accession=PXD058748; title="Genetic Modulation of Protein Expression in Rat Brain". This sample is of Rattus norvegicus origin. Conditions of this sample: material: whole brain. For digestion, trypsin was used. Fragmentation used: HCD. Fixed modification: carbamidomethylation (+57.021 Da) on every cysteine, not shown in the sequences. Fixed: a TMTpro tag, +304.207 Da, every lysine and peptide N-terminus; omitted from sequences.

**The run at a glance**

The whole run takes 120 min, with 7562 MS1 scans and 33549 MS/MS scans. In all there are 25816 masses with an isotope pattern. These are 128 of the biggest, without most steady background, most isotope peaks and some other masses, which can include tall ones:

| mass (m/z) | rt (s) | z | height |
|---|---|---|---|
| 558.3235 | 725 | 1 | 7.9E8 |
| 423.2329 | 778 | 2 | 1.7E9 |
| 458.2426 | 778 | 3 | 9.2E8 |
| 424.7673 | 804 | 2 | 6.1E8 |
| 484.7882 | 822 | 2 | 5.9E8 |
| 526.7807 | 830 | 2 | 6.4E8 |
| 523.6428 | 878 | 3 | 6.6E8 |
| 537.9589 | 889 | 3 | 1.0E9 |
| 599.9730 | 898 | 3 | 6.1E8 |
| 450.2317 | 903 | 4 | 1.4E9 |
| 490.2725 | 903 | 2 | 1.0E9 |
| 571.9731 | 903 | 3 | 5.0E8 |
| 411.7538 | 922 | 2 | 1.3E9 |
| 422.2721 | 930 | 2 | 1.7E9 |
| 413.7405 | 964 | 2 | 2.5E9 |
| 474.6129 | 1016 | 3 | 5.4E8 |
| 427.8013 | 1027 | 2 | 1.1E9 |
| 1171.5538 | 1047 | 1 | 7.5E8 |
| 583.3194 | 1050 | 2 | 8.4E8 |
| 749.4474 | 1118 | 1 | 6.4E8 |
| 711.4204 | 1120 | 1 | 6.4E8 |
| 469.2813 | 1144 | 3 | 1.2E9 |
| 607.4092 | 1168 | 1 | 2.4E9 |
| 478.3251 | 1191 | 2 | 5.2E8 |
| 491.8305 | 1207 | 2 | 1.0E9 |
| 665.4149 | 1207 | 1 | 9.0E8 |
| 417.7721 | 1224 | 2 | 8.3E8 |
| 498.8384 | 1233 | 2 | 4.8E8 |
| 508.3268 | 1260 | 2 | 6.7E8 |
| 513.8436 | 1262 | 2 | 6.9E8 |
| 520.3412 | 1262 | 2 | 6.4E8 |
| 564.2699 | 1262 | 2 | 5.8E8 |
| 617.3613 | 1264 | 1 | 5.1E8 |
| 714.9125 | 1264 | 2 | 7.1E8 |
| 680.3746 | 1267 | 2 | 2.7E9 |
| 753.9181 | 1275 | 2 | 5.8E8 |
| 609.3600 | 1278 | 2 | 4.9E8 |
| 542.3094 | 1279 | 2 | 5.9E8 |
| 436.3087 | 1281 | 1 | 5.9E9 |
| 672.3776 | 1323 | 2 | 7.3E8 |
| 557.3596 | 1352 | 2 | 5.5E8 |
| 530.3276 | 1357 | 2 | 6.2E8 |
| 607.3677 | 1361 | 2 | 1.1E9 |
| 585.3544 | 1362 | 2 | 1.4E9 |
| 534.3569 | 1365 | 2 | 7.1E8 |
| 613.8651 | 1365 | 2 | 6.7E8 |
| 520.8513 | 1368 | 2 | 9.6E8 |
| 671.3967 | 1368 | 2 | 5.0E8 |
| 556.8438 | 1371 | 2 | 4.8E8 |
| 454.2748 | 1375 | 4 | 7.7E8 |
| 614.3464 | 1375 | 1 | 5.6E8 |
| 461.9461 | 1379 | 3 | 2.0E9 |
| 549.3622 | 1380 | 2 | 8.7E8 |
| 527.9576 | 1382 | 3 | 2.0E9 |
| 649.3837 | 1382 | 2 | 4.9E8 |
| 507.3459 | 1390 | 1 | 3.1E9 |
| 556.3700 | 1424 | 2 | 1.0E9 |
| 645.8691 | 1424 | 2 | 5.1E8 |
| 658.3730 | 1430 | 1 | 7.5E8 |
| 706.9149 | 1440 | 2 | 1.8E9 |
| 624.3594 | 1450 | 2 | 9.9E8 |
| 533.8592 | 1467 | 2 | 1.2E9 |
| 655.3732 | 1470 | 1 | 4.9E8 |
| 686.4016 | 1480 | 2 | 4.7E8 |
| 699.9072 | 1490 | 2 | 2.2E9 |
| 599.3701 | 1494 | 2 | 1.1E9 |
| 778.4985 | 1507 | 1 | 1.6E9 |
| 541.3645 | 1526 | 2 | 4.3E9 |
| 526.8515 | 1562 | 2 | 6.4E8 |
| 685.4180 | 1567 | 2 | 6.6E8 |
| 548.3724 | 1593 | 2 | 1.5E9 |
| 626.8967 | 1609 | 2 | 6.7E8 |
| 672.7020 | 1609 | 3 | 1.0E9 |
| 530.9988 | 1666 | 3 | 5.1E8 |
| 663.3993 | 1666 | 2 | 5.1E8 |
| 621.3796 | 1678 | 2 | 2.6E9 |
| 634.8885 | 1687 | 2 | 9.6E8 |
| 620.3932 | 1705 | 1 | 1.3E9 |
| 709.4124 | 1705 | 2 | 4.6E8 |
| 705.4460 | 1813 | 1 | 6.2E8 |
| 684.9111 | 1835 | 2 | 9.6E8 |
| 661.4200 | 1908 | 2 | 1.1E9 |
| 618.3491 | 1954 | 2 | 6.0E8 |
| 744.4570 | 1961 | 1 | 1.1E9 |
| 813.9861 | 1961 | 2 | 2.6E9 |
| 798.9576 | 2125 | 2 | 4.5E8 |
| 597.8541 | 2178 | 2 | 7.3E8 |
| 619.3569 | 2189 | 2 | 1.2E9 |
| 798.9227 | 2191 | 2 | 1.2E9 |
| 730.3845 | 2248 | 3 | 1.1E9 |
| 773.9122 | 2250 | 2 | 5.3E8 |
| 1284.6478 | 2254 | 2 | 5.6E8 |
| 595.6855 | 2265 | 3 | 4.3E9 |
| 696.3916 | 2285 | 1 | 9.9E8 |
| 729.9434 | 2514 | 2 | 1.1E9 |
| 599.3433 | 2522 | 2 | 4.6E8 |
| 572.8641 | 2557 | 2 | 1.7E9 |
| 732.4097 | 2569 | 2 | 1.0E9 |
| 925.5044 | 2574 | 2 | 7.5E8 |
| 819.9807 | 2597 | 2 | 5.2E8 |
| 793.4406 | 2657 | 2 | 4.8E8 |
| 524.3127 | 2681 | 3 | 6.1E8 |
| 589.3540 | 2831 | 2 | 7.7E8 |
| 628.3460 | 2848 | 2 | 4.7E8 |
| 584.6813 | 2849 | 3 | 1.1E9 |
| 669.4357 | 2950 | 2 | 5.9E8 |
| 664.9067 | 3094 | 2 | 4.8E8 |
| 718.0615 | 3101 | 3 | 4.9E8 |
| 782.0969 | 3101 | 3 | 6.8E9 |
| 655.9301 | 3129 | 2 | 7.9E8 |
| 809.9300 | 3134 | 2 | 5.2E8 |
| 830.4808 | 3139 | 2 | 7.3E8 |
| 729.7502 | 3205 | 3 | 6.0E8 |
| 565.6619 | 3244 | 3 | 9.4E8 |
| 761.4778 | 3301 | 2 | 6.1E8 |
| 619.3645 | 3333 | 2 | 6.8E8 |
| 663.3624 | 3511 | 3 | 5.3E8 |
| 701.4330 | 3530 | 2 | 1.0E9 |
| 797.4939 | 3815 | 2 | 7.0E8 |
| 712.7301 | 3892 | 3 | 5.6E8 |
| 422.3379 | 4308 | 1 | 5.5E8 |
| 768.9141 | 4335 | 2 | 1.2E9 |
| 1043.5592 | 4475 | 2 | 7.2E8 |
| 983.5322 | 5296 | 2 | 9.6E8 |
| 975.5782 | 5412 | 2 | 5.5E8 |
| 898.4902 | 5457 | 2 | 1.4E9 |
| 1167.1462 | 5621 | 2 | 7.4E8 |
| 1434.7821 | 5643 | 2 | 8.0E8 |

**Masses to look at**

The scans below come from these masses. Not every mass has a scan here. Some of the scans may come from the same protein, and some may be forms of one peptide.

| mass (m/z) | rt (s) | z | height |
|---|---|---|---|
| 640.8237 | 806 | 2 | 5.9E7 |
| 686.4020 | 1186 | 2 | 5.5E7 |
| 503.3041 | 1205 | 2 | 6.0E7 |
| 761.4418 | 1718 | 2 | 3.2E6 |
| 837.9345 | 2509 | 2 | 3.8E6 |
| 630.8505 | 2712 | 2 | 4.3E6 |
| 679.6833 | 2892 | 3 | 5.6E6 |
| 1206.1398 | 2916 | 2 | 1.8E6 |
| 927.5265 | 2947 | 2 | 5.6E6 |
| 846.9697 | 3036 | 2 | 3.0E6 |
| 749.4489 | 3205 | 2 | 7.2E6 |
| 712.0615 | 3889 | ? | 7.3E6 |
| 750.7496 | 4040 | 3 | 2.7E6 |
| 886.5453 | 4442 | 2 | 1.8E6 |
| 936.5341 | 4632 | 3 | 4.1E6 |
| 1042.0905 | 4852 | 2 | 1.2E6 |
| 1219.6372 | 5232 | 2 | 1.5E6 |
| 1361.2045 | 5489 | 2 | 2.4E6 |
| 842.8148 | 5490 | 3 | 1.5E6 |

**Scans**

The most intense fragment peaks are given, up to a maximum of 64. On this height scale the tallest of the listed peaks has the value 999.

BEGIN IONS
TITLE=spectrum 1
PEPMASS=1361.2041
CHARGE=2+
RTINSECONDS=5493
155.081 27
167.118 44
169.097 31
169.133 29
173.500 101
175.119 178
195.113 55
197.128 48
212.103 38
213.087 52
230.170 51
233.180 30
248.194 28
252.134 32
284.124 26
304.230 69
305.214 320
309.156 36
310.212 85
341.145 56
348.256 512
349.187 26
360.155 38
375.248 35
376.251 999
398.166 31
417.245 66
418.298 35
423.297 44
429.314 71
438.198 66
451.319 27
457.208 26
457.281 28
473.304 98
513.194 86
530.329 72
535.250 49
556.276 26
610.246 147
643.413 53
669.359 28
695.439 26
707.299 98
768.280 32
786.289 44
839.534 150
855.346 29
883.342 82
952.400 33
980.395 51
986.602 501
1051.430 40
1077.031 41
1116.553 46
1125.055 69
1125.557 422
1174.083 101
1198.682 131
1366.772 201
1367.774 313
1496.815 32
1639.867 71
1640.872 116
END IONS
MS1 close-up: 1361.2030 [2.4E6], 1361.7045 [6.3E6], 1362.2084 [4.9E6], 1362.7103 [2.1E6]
Candidates, best first:
#1 APPPGGEGDGSEPAPDFPVLLLER, strong
Source protein: Phosphatidylinositol 3-kinase regulatory subunit beta (Pik3r2, Q63788)
Peak identities:
b1	376.251
a1	348.256
y8	986.602
intact tag	305.214
y12 13C	1367.774
y12	1366.772
y1	175.119
y7	839.534
y10	1198.682
y15 13C	1640.872
b2	473.304
int. PGGEGD	513.194
int. PVL	310.212
y4	530.329
y15	1639.867
y22²⁺	1125.055
int. PPGGE	438.198
y3	417.245
int. PGGE	341.145
int. PP	195.113
y5	643.413
int. PD	213.087
int. PPPGGE	535.250
int. PV	197.128
y22-NH3²⁺	1116.553
int. PVLL	423.297
int. PP-CO	167.118
int. PGG	212.103
int. PDF	360.155
int. PPGG	309.156
int. PPG	252.134
int. PGGEG	398.166
int. PA	169.097
int. PV-CO	169.133
int. FPVL	457.281
int. PDFPVL	669.359
int. PG	155.081
int. PPPG	349.187
int. PDFP	457.208
int. PDFPV	556.276
int. APD	284.124

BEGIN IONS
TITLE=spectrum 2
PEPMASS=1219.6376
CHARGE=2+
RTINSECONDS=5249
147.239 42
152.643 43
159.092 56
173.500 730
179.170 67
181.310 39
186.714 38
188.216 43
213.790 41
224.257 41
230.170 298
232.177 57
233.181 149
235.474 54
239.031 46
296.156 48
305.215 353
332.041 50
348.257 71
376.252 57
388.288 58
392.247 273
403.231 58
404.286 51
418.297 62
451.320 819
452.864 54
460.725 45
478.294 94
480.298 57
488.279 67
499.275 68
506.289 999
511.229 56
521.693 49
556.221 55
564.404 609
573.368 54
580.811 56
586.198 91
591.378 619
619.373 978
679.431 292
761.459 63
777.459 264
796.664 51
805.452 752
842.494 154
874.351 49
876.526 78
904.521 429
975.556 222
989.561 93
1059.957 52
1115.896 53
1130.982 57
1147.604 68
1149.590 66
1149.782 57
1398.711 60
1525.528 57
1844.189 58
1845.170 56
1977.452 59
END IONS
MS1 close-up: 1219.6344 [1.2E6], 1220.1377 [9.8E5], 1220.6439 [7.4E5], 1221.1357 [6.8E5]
Candidates, best first:
#1 SNIWVAGDAACFYDIK, very strong
Source protein: Apoptosis-inducing factor 1, mitochondrial (Aifm1, Q9JM53)
Peak identities:
b2	506.289
b3	619.373
y1	451.320
b4	805.452
a3	591.378
y2	564.404
b5	904.521
intact tag	305.215
y3	679.431
b1	392.247
a4	777.459
b6	975.556
y4	842.494
a2	478.294
y5	989.561
int. CFYD	586.198
a5	876.526
b8	1147.604
b2-H2O	488.279
y6	1149.590
imm W	159.092

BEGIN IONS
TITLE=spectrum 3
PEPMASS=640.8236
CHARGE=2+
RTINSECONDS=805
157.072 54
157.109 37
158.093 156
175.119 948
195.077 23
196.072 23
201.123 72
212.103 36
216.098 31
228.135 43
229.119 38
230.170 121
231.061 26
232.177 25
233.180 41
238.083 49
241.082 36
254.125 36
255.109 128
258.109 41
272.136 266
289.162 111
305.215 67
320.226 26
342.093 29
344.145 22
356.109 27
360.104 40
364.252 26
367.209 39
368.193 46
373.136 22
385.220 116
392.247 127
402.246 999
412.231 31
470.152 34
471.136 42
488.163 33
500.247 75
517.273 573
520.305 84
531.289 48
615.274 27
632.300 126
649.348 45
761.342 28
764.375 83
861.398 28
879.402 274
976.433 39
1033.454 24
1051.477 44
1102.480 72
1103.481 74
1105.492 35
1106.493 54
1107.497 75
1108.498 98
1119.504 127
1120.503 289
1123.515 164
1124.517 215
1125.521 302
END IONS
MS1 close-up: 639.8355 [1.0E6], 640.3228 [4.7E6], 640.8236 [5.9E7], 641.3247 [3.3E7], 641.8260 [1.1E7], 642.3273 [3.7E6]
Candidates, best first:
#1 SQEDDLNR, very strong
Source protein: Epidermal growth factor receptor pathway substrate 15-like 1 (Eps15l1, A0A0G2QC53)
Peak identities:
y3	402.246
y1	175.119
y4	517.273
b5	879.402
y2-NH3	272.136
y1-NH3	158.093
b1	392.247
y5	632.300
y3-NH3	385.220
y2	289.162
b2	520.305
b4	764.375
y4-NH3	500.247
int. DL-CO	201.123
intact tag	305.215
b3	649.348
int. LN	228.135
int. QE	258.109
int. EDD	360.104
int. DL	229.119
y1-H2O	157.109
int. QEDD	488.163
int. EDD-H2O	342.093
y6	761.342
b5-H2O	861.398
y5-NH3	615.274
int. DD	231.061
a1	364.252
int. DDL	344.145
int. QED	373.136

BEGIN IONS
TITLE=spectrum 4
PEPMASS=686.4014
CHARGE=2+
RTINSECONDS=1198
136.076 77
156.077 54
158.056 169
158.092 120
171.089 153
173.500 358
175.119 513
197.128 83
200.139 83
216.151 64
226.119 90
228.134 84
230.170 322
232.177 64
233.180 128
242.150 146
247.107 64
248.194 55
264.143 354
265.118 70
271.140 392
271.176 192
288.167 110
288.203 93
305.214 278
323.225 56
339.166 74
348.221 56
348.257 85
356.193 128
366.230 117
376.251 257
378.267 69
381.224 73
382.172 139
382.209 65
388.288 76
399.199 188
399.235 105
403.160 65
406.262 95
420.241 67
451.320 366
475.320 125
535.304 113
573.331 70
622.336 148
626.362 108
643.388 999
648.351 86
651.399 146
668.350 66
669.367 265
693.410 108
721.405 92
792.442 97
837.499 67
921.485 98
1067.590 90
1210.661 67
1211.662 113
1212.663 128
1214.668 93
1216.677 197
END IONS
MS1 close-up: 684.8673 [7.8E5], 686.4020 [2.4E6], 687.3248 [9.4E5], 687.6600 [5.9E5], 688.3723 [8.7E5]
Candidates, best first:
#1 TESVAEK, strong
Source protein: Plexin-A1 (Plxna1, A0A8I6AGW9)
Peak identities:
y1	451.320
intact tag	305.214
b3	622.336
y3	651.399
b2	535.304
a4	693.410
b6	921.485
b5	792.442
b1	406.262
b4	721.405
a1	378.267
y5	837.499

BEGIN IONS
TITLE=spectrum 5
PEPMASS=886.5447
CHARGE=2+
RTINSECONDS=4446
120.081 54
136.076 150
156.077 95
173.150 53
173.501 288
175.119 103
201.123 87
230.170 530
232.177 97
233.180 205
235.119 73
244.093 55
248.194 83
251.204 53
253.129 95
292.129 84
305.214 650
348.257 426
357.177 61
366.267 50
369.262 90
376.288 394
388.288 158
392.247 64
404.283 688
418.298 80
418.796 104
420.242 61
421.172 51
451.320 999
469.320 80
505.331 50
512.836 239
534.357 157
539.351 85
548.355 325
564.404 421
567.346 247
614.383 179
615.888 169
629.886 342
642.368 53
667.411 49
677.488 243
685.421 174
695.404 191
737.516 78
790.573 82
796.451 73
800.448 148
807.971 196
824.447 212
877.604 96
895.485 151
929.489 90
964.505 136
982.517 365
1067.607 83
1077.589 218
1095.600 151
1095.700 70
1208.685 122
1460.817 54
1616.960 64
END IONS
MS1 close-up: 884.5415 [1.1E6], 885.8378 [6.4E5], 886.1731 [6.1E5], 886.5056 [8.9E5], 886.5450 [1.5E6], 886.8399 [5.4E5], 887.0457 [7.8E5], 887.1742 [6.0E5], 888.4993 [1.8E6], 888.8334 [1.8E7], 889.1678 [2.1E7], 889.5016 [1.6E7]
Candidates, best first:
#1 VYQEASIILK, very strong
Source protein: Phospholipid-transporting ATPase (Atp8a2, A0A8I5ZQP3)
Peak identities:
y1	451.320
b1	404.283
intact tag	305.214
y2	564.404
a1	376.288
b6	982.517
b2	567.346
y3	677.488
b7-H2O	1077.589
b4	824.447
b3	695.404
b7	1095.600
b5	895.485
imm Y	136.076
b6-H2O	964.505
b8	1208.685
y5	877.604
int. SI	201.123
y7²⁺	539.351
int. YQ	292.129
a7	1067.607
y4	790.573
a4	796.451
int. YQE	421.172
a3	667.411

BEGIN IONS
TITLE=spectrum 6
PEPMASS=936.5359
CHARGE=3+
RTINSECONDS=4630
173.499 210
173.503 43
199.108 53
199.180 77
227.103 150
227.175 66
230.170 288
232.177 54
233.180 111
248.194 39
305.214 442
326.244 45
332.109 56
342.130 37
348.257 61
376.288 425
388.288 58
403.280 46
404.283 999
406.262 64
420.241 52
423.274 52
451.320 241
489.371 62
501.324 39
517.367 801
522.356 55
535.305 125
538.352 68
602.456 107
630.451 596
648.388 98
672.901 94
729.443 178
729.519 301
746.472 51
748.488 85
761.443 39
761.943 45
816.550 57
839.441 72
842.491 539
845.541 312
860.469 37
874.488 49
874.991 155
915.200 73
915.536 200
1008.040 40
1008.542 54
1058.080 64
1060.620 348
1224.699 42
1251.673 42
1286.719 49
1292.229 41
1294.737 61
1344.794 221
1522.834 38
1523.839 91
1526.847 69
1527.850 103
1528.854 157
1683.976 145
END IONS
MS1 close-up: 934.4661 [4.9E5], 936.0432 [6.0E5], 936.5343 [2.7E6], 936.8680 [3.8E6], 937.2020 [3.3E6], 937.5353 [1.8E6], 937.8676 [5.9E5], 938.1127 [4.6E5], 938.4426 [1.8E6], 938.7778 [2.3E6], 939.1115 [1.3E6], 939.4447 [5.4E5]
Candidates, best first:
#1 VLIVSEDPELPYM(ox)RPPLSK, very strong
Source protein: Apoptosis-inducing factor 1, mitochondrial (Aifm1, Q9JM53)
Peak identities:
b1	404.283
b2	517.367
b3	630.451
y12-CH4SO²⁺	842.491
intact tag	305.214
a1	376.288
b7	1060.620
y5	845.541
b4	729.519
y1	451.320
y9-CH4SO	1344.794
prec-CH4SO³⁺ 13C	915.536
y10-CH4SO²⁺	729.443
int. PE	227.103
y12-CH4SO	1683.976
a3	602.456
y4	748.488
int. LI-CO	199.180
prec-CH4SO³⁺	915.200
y2	538.352
int. LI	227.175
a2	489.371
b5	816.550
int. SED	332.109
int. PE-CO	199.108
y5²⁺	423.274
y12²⁺	874.488
b9	1286.719
int. LIV	326.244
y10²⁺ 13C	761.943
y6²⁺	501.324
y10²⁺	761.443
int. EDP	342.130

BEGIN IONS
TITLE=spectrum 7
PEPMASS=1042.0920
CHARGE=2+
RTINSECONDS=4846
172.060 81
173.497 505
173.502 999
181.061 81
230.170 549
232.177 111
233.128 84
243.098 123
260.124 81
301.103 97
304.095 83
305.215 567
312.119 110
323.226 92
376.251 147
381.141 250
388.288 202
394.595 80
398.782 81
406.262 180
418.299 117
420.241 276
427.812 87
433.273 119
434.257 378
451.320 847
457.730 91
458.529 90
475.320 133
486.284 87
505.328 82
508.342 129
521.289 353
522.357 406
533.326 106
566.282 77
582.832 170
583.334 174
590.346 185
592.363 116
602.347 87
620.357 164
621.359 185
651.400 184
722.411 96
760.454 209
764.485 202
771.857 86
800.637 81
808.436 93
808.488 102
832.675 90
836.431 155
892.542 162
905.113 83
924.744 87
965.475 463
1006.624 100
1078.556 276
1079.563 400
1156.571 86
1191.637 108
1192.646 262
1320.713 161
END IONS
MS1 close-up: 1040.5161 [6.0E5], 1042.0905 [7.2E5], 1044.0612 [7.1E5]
Candidates, best first:
#1 ESVSEELLQLEAK, very strong
Source protein: Exostosin-like 3 (Extl3, F7F308)
Peak identities:
y1	451.320
intact tag	305.215
b6	965.475
y2	522.357
b1	434.257
b2	521.289
b7	1078.556
y4	764.485
y3	651.400
a1	406.262
b3	620.357
y5	892.542
b5	836.431
a3	592.363
b8	1191.637
a5	808.436
b3-H2O	602.347
y2-NH3	505.328

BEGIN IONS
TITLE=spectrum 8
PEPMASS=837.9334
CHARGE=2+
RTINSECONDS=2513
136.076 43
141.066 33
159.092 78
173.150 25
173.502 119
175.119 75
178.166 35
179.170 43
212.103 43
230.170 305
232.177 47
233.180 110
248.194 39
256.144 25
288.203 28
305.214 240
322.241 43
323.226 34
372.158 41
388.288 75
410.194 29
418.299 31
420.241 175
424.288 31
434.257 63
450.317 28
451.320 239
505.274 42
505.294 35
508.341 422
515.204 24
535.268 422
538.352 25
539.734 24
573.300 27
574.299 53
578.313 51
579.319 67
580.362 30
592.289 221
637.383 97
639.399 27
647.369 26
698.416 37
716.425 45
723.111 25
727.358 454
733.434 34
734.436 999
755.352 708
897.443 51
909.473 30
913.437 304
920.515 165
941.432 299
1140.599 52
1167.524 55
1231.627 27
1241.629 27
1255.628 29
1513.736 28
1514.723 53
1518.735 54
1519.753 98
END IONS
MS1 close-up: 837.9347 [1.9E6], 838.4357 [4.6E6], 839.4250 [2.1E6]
Candidates, best first:
#1 DDGYWPEGK, very strong
Source protein: Scaffold attachment factor B2 (Safb2, A0A8I6AJV7)
Peak identities:
y4	734.436
b4	755.352
a4	727.358
b2	535.268
y2	508.341
a5	913.437
b5	941.432
intact tag	305.214
y1	451.320
b3	592.289
b1	420.241
y5	920.515
y3	637.383
imm W	159.092
b7	1167.524
y7	1140.599
y4-H2O	716.425
imm Y	136.076
y8	1255.628

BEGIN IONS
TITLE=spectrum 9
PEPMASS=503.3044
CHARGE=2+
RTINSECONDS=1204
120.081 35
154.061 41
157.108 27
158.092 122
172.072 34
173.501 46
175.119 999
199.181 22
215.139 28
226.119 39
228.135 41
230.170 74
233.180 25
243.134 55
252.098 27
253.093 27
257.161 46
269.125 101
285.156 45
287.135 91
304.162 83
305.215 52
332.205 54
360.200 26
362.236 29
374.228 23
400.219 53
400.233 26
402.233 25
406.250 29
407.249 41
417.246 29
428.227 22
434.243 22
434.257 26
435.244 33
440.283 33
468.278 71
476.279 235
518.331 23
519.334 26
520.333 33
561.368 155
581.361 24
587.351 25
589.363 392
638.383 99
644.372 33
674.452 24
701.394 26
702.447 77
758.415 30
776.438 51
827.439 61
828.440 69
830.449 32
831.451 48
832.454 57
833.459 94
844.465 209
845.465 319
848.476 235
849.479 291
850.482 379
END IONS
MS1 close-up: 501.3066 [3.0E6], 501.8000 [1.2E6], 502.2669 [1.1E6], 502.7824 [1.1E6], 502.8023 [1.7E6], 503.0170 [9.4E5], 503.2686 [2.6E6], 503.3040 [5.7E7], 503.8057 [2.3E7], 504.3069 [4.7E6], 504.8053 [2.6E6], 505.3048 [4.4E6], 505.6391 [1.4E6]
Candidates, best first:
#1 GGGLIER, very strong
Source protein: ADP-ribosylhydrolase ARH1 (Adprh, Q02589)
Peak identities:
y1	175.119
b4	589.363
b3	476.279
a4	561.368
y1-NH3	158.092
y2-NH3	287.135
y2	304.162
b5	702.447
y3-NH3	400.219
intact tag	305.215
int. GGL	228.135
y6	644.372
b1	362.236
y3	417.246
y1-H2O	157.108
y5	587.351
a5	674.452

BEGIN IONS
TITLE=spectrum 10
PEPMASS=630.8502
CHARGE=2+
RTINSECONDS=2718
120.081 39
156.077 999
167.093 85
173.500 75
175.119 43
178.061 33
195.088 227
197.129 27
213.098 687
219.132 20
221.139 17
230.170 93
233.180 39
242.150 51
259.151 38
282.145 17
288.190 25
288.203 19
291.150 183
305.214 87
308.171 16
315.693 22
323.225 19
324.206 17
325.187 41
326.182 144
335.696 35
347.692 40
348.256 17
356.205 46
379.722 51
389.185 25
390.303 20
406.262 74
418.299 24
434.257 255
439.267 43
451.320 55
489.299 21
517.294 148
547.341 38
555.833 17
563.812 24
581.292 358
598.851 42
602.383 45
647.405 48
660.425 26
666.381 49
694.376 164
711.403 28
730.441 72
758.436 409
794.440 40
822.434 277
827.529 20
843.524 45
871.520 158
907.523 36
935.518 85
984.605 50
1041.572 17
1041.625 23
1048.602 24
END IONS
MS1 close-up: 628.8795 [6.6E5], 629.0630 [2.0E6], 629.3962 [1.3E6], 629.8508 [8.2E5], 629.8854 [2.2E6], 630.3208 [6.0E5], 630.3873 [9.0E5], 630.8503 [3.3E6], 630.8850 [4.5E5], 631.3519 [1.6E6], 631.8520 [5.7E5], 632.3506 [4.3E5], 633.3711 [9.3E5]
Candidates, best first:
#1 EM(ox)LQLLGH, very strong
Source protein: NADPH:adrenodoxin oxidoreductase, mitochondrial (Fdxr, P56522)
Peak identities:
y1	156.077
y2	213.098
b4-CH4SO	758.436
b2	581.292
b4	822.434
b1	434.257
y2-H2O	195.088
b3	694.376
b5-CH4SO	871.520
b2-CH4SO	517.294
y3	326.182
intact tag	305.214
b5	935.518
a1	406.262
int. LQ	242.150
b6-CH4SO	984.605
a3	666.381
y4	439.267
prec-CH4SO²⁺	598.851
a4	794.440
a5	907.523
int. M(ox)LQ	389.185
b6	1048.602
b7-CH4SO	1041.625
y3-H2O	308.171

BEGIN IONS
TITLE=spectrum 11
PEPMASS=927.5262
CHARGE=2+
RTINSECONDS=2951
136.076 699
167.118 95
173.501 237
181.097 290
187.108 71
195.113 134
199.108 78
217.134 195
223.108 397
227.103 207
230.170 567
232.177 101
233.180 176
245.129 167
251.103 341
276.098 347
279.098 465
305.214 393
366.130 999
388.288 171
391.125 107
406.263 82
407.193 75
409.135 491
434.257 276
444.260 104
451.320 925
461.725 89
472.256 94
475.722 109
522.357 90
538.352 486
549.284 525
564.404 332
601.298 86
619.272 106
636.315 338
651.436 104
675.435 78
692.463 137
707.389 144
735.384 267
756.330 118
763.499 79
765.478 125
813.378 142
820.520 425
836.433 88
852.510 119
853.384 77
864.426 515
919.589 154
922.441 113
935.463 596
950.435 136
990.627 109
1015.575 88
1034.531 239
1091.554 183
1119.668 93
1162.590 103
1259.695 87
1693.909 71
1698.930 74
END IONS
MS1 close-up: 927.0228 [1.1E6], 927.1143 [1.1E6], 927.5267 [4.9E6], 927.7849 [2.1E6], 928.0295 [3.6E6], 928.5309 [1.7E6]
Candidates, best first:
#1 EDSVEAVGAQLK, very strong
Source protein: Phosphatidylinositol 3-kinase regulatory subunit beta (Pik3r2, Q63788)
Peak identities:
y1	451.320
b6	935.463
b2	549.284
b5	864.426
y5	820.520
intact tag	305.214
b3	636.315
y2	564.404
b1	434.257
b4	735.384
b7	1034.531
b8	1091.554
y6	919.589
a4	707.389
y3	692.463
y7	990.627
b9	1162.590
y8	1119.668
a5	836.433
a1	406.263
y4	763.499
y3-NH3	675.435

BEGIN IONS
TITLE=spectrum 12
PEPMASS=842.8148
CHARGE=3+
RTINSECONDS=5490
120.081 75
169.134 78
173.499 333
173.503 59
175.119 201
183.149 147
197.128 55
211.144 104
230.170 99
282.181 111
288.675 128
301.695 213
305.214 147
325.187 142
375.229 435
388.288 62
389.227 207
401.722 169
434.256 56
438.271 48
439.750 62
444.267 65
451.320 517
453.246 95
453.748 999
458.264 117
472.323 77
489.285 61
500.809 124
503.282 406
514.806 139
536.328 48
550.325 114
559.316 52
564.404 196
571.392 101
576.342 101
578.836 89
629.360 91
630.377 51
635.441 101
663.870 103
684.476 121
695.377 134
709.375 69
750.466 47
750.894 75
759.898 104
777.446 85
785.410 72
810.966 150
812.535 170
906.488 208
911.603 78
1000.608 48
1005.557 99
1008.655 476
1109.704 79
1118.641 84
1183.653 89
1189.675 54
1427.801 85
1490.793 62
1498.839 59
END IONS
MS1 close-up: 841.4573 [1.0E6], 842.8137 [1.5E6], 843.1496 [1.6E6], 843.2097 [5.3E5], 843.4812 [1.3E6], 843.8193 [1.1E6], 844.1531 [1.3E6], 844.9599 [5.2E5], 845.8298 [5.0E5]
Candidates, best first:
#1 RDPELLAGTCTPVQLVALIR, very strong
Source protein: Multiple inositol polyphosphate phosphatase 1 (Minpp1, O35217)
Peak identities:
y9	1008.655
y1	175.119
y7	812.535
b4²⁺	401.722
intact tag	305.214
int. PVQ	325.187
b6²⁺	514.806
b2²⁺	288.675
y6	684.476
b5²⁺	458.264
b7²⁺	550.325
b11²⁺	759.898
b2	576.342
y5	571.392
b9²⁺	629.360
b8²⁺	578.836
y13	1427.801
y10	1109.704
y8	911.603
y4	472.323
b11-H2O²⁺	750.894
b4-NH3	785.410
b10²⁺	709.375
y14	1498.839
b2-NH3	559.316
int. PVQL	438.271

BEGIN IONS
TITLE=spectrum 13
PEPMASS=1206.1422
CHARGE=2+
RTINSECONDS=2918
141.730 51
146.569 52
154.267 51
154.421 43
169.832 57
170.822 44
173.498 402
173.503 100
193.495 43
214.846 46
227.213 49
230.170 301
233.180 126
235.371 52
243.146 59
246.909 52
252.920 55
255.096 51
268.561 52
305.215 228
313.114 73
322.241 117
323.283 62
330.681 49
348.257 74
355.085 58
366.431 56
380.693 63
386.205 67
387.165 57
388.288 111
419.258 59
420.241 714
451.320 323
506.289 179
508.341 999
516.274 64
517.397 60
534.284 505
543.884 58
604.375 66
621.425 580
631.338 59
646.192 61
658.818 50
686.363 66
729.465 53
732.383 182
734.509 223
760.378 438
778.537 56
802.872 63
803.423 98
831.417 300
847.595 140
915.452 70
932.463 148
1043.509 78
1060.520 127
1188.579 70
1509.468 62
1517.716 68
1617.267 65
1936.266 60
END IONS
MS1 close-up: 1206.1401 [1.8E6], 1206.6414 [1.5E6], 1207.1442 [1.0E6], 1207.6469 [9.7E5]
Candidates, best first:
#1 DNPEATQQM(ox)NDLIIGK, very strong
Source protein: E3 ubiquitin-protein ligase UBR4 (Ubr4, Q2TL32)
Peak identities:
y2	508.341
b1	420.241
y3	621.425
b2	534.284
b4	760.378
y1	451.320
b5	831.417
intact tag	305.215
y4	734.509
a4	732.383
a2	506.289
b6	932.463
y5	847.595
b7	1060.520
a5	803.423
b8	1188.579
b2-H2O	516.274
b3	631.338

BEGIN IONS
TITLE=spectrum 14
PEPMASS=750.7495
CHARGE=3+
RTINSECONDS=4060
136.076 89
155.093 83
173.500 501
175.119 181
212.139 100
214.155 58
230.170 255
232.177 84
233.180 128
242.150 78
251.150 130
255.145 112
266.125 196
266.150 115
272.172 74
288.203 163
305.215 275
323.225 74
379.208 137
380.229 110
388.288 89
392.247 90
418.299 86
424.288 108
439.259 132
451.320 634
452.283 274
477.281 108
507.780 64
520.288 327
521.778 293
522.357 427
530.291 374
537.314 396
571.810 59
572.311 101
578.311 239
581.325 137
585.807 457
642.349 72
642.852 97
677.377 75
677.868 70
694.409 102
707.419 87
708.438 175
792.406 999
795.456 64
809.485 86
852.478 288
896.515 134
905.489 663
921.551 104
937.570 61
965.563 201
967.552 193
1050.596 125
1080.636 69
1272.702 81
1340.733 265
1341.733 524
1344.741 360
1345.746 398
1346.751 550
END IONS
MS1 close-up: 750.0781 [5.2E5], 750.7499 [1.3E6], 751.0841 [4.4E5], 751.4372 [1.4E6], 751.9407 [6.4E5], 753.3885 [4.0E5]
Candidates, best first:
#1 SGEVDLHQLASTWAK, very strong
Source protein: FERRY endosomal RAB5 effector complex subunit 3 (Ferry3, D4A770)
Peak identities:
b5	792.406
b6	905.489
y1	451.320
y9 13C	1346.751
b8²⁺	585.807
y2	522.357
y9	1345.746
b7²⁺	521.778
intact tag	305.215
b3	578.311
y6	967.552
y3	708.438
int. LHQ	379.208
y5	896.515
b9²⁺ 13C	642.852
b1	392.247
y4	809.485
b4	677.377
b9²⁺	642.349
b10²⁺	677.868
y7	1080.636

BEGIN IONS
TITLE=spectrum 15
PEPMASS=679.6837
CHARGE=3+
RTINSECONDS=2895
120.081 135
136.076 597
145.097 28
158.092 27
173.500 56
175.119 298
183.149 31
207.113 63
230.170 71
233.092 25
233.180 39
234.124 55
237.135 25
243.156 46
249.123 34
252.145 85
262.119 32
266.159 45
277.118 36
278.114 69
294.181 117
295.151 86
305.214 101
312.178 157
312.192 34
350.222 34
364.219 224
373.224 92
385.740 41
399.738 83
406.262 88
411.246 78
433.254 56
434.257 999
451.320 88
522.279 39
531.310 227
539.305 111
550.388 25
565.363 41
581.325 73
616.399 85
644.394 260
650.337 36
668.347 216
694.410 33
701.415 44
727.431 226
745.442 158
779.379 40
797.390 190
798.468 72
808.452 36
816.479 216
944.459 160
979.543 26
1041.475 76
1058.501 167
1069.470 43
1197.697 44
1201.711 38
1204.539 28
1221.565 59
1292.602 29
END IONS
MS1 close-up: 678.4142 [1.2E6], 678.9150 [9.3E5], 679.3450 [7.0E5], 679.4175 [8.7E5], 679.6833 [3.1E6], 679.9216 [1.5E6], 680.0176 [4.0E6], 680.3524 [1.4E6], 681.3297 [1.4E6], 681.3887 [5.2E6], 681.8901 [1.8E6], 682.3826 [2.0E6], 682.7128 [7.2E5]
Candidates, best first:
#1 EPLTAYNFEEQVHR, very strong
Source protein: Multiple inositol polyphosphate phosphatase 1 (Minpp1, O35217)
Peak identities:
b1	434.257
imm Y	136.076
y1	175.119
b3	644.394
b2	531.310
b4-H2O	727.431
b5	816.479
y5	668.347
y6	797.390
y8	1058.501
y7	944.459
b4	745.442
y2	312.178
imm F	120.081
int. PLT-H2O	294.181
y4	539.305
intact tag	305.214
a1	406.262
y2-NH3	295.151
a3	616.399
y3	411.246
y8-NH3	1041.475
b5-H2O	798.468
int. YN	278.114
y9	1221.565
int. NF-CO	234.124
y6-H2O	779.379
y4-NH3	522.279
int. FE	277.118
y5-H2O	650.337
int. FE-CO	249.123
int. PLT	312.192
int. NF	262.119
y10	1292.602
y9-NH3	1204.539
y1-NH3	158.092
b6	979.543
int. VH	237.135

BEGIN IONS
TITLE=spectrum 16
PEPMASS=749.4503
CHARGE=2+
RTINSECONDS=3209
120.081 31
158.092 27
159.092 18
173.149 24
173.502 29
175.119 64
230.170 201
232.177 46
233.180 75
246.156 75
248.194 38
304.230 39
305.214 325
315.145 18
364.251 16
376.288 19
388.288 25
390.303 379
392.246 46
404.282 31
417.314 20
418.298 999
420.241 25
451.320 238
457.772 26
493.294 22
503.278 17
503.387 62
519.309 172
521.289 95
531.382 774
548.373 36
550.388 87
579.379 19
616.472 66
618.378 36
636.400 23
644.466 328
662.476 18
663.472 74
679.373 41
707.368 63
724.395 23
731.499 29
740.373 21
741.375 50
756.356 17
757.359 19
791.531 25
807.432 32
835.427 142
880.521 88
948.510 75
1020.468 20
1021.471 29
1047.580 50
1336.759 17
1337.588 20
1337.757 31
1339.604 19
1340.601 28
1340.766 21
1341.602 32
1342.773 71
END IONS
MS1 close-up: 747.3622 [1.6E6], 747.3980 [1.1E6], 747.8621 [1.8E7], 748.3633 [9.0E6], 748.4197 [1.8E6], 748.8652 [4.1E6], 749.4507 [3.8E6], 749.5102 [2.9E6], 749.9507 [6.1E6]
Candidates, best first:
#1 SEWQLVK, very strong
Source protein: VPS10 domain-containing receptor SorCS3 (Sorcs3, D4A2I9)
Peak identities:
intact tag	305.214
y1	451.320
b4	835.427
b2	521.289
y2	550.388
b5	948.510
y3	663.472
b3	707.368
b6	1047.580
b1	392.246
a3	679.373
a4	807.432
y4	791.531
a2	493.294
imm W	159.092
b2-H2O	503.278
a1	364.251

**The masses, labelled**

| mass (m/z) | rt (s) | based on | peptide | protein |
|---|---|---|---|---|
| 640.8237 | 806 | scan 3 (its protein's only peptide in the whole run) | SQEDDLNR | Eps15l1 (rests on one peptide) |
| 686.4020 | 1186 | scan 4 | TESVAEK | Plxna1 |
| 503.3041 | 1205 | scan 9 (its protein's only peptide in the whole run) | GGGLIER | Adprh (rests on one peptide) |
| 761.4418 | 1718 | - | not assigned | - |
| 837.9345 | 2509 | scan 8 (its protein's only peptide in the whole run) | DDGYWPEGK | Safb2 (rests on one peptide) |
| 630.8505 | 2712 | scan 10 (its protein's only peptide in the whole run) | EM(ox)LQLLGH | Fdxr (rests on one peptide) |
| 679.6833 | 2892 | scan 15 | EPLTAYNFEEQVHR | Minpp1 |
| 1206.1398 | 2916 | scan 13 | DNPEATQQM(ox)NDLIIGK | Ubr4 |
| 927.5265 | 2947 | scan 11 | EDSVEAVGAQLK | Pik3r2 |
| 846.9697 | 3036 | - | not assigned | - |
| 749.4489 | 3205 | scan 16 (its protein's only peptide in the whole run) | SEWQLVK | Sorcs3 (rests on one peptide) |
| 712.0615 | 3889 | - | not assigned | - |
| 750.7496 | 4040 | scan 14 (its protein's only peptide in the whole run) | SGEVDLHQLASTWAK | Ferry3 (rests on one peptide) |
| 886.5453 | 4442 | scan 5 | VYQEASIILK | Atp8a2 |
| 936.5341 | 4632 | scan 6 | VLIVSEDPELPYM(ox)RPPLSK | Aifm1 |
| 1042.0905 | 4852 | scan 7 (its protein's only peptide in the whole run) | ESVSEELLQLEAK | Extl3 (rests on one peptide) |
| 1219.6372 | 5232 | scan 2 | SNIWVAGDAACFYDIK | Aifm1 |
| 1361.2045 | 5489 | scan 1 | APPPGGEGDGSEPAPDFPVLLLER | Pik3r2 |
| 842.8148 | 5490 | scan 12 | RDPELLAGTCTPVQLVALIR | Minpp1 |

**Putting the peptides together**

- Scans 1 and 11: 2 peptides of Phosphatidylinositol 3-kinase regulatory subunit beta (Pik3r2, Q63788). These scans cover residues 257-280 and 430-441 of its 722 residues.
- Scans 2 and 6: 2 peptides of Apoptosis-inducing factor 1, mitochondrial (Aifm1, Q9JM53). These scans cover residues 158-176 and 430-445 of its 612 residues.
- Scans 12 and 15: 2 peptides of Multiple inositol polyphosphate phosphatase 1 (Minpp1, O35217). These scans cover residues 69-88 and 382-395 of its 481 residues.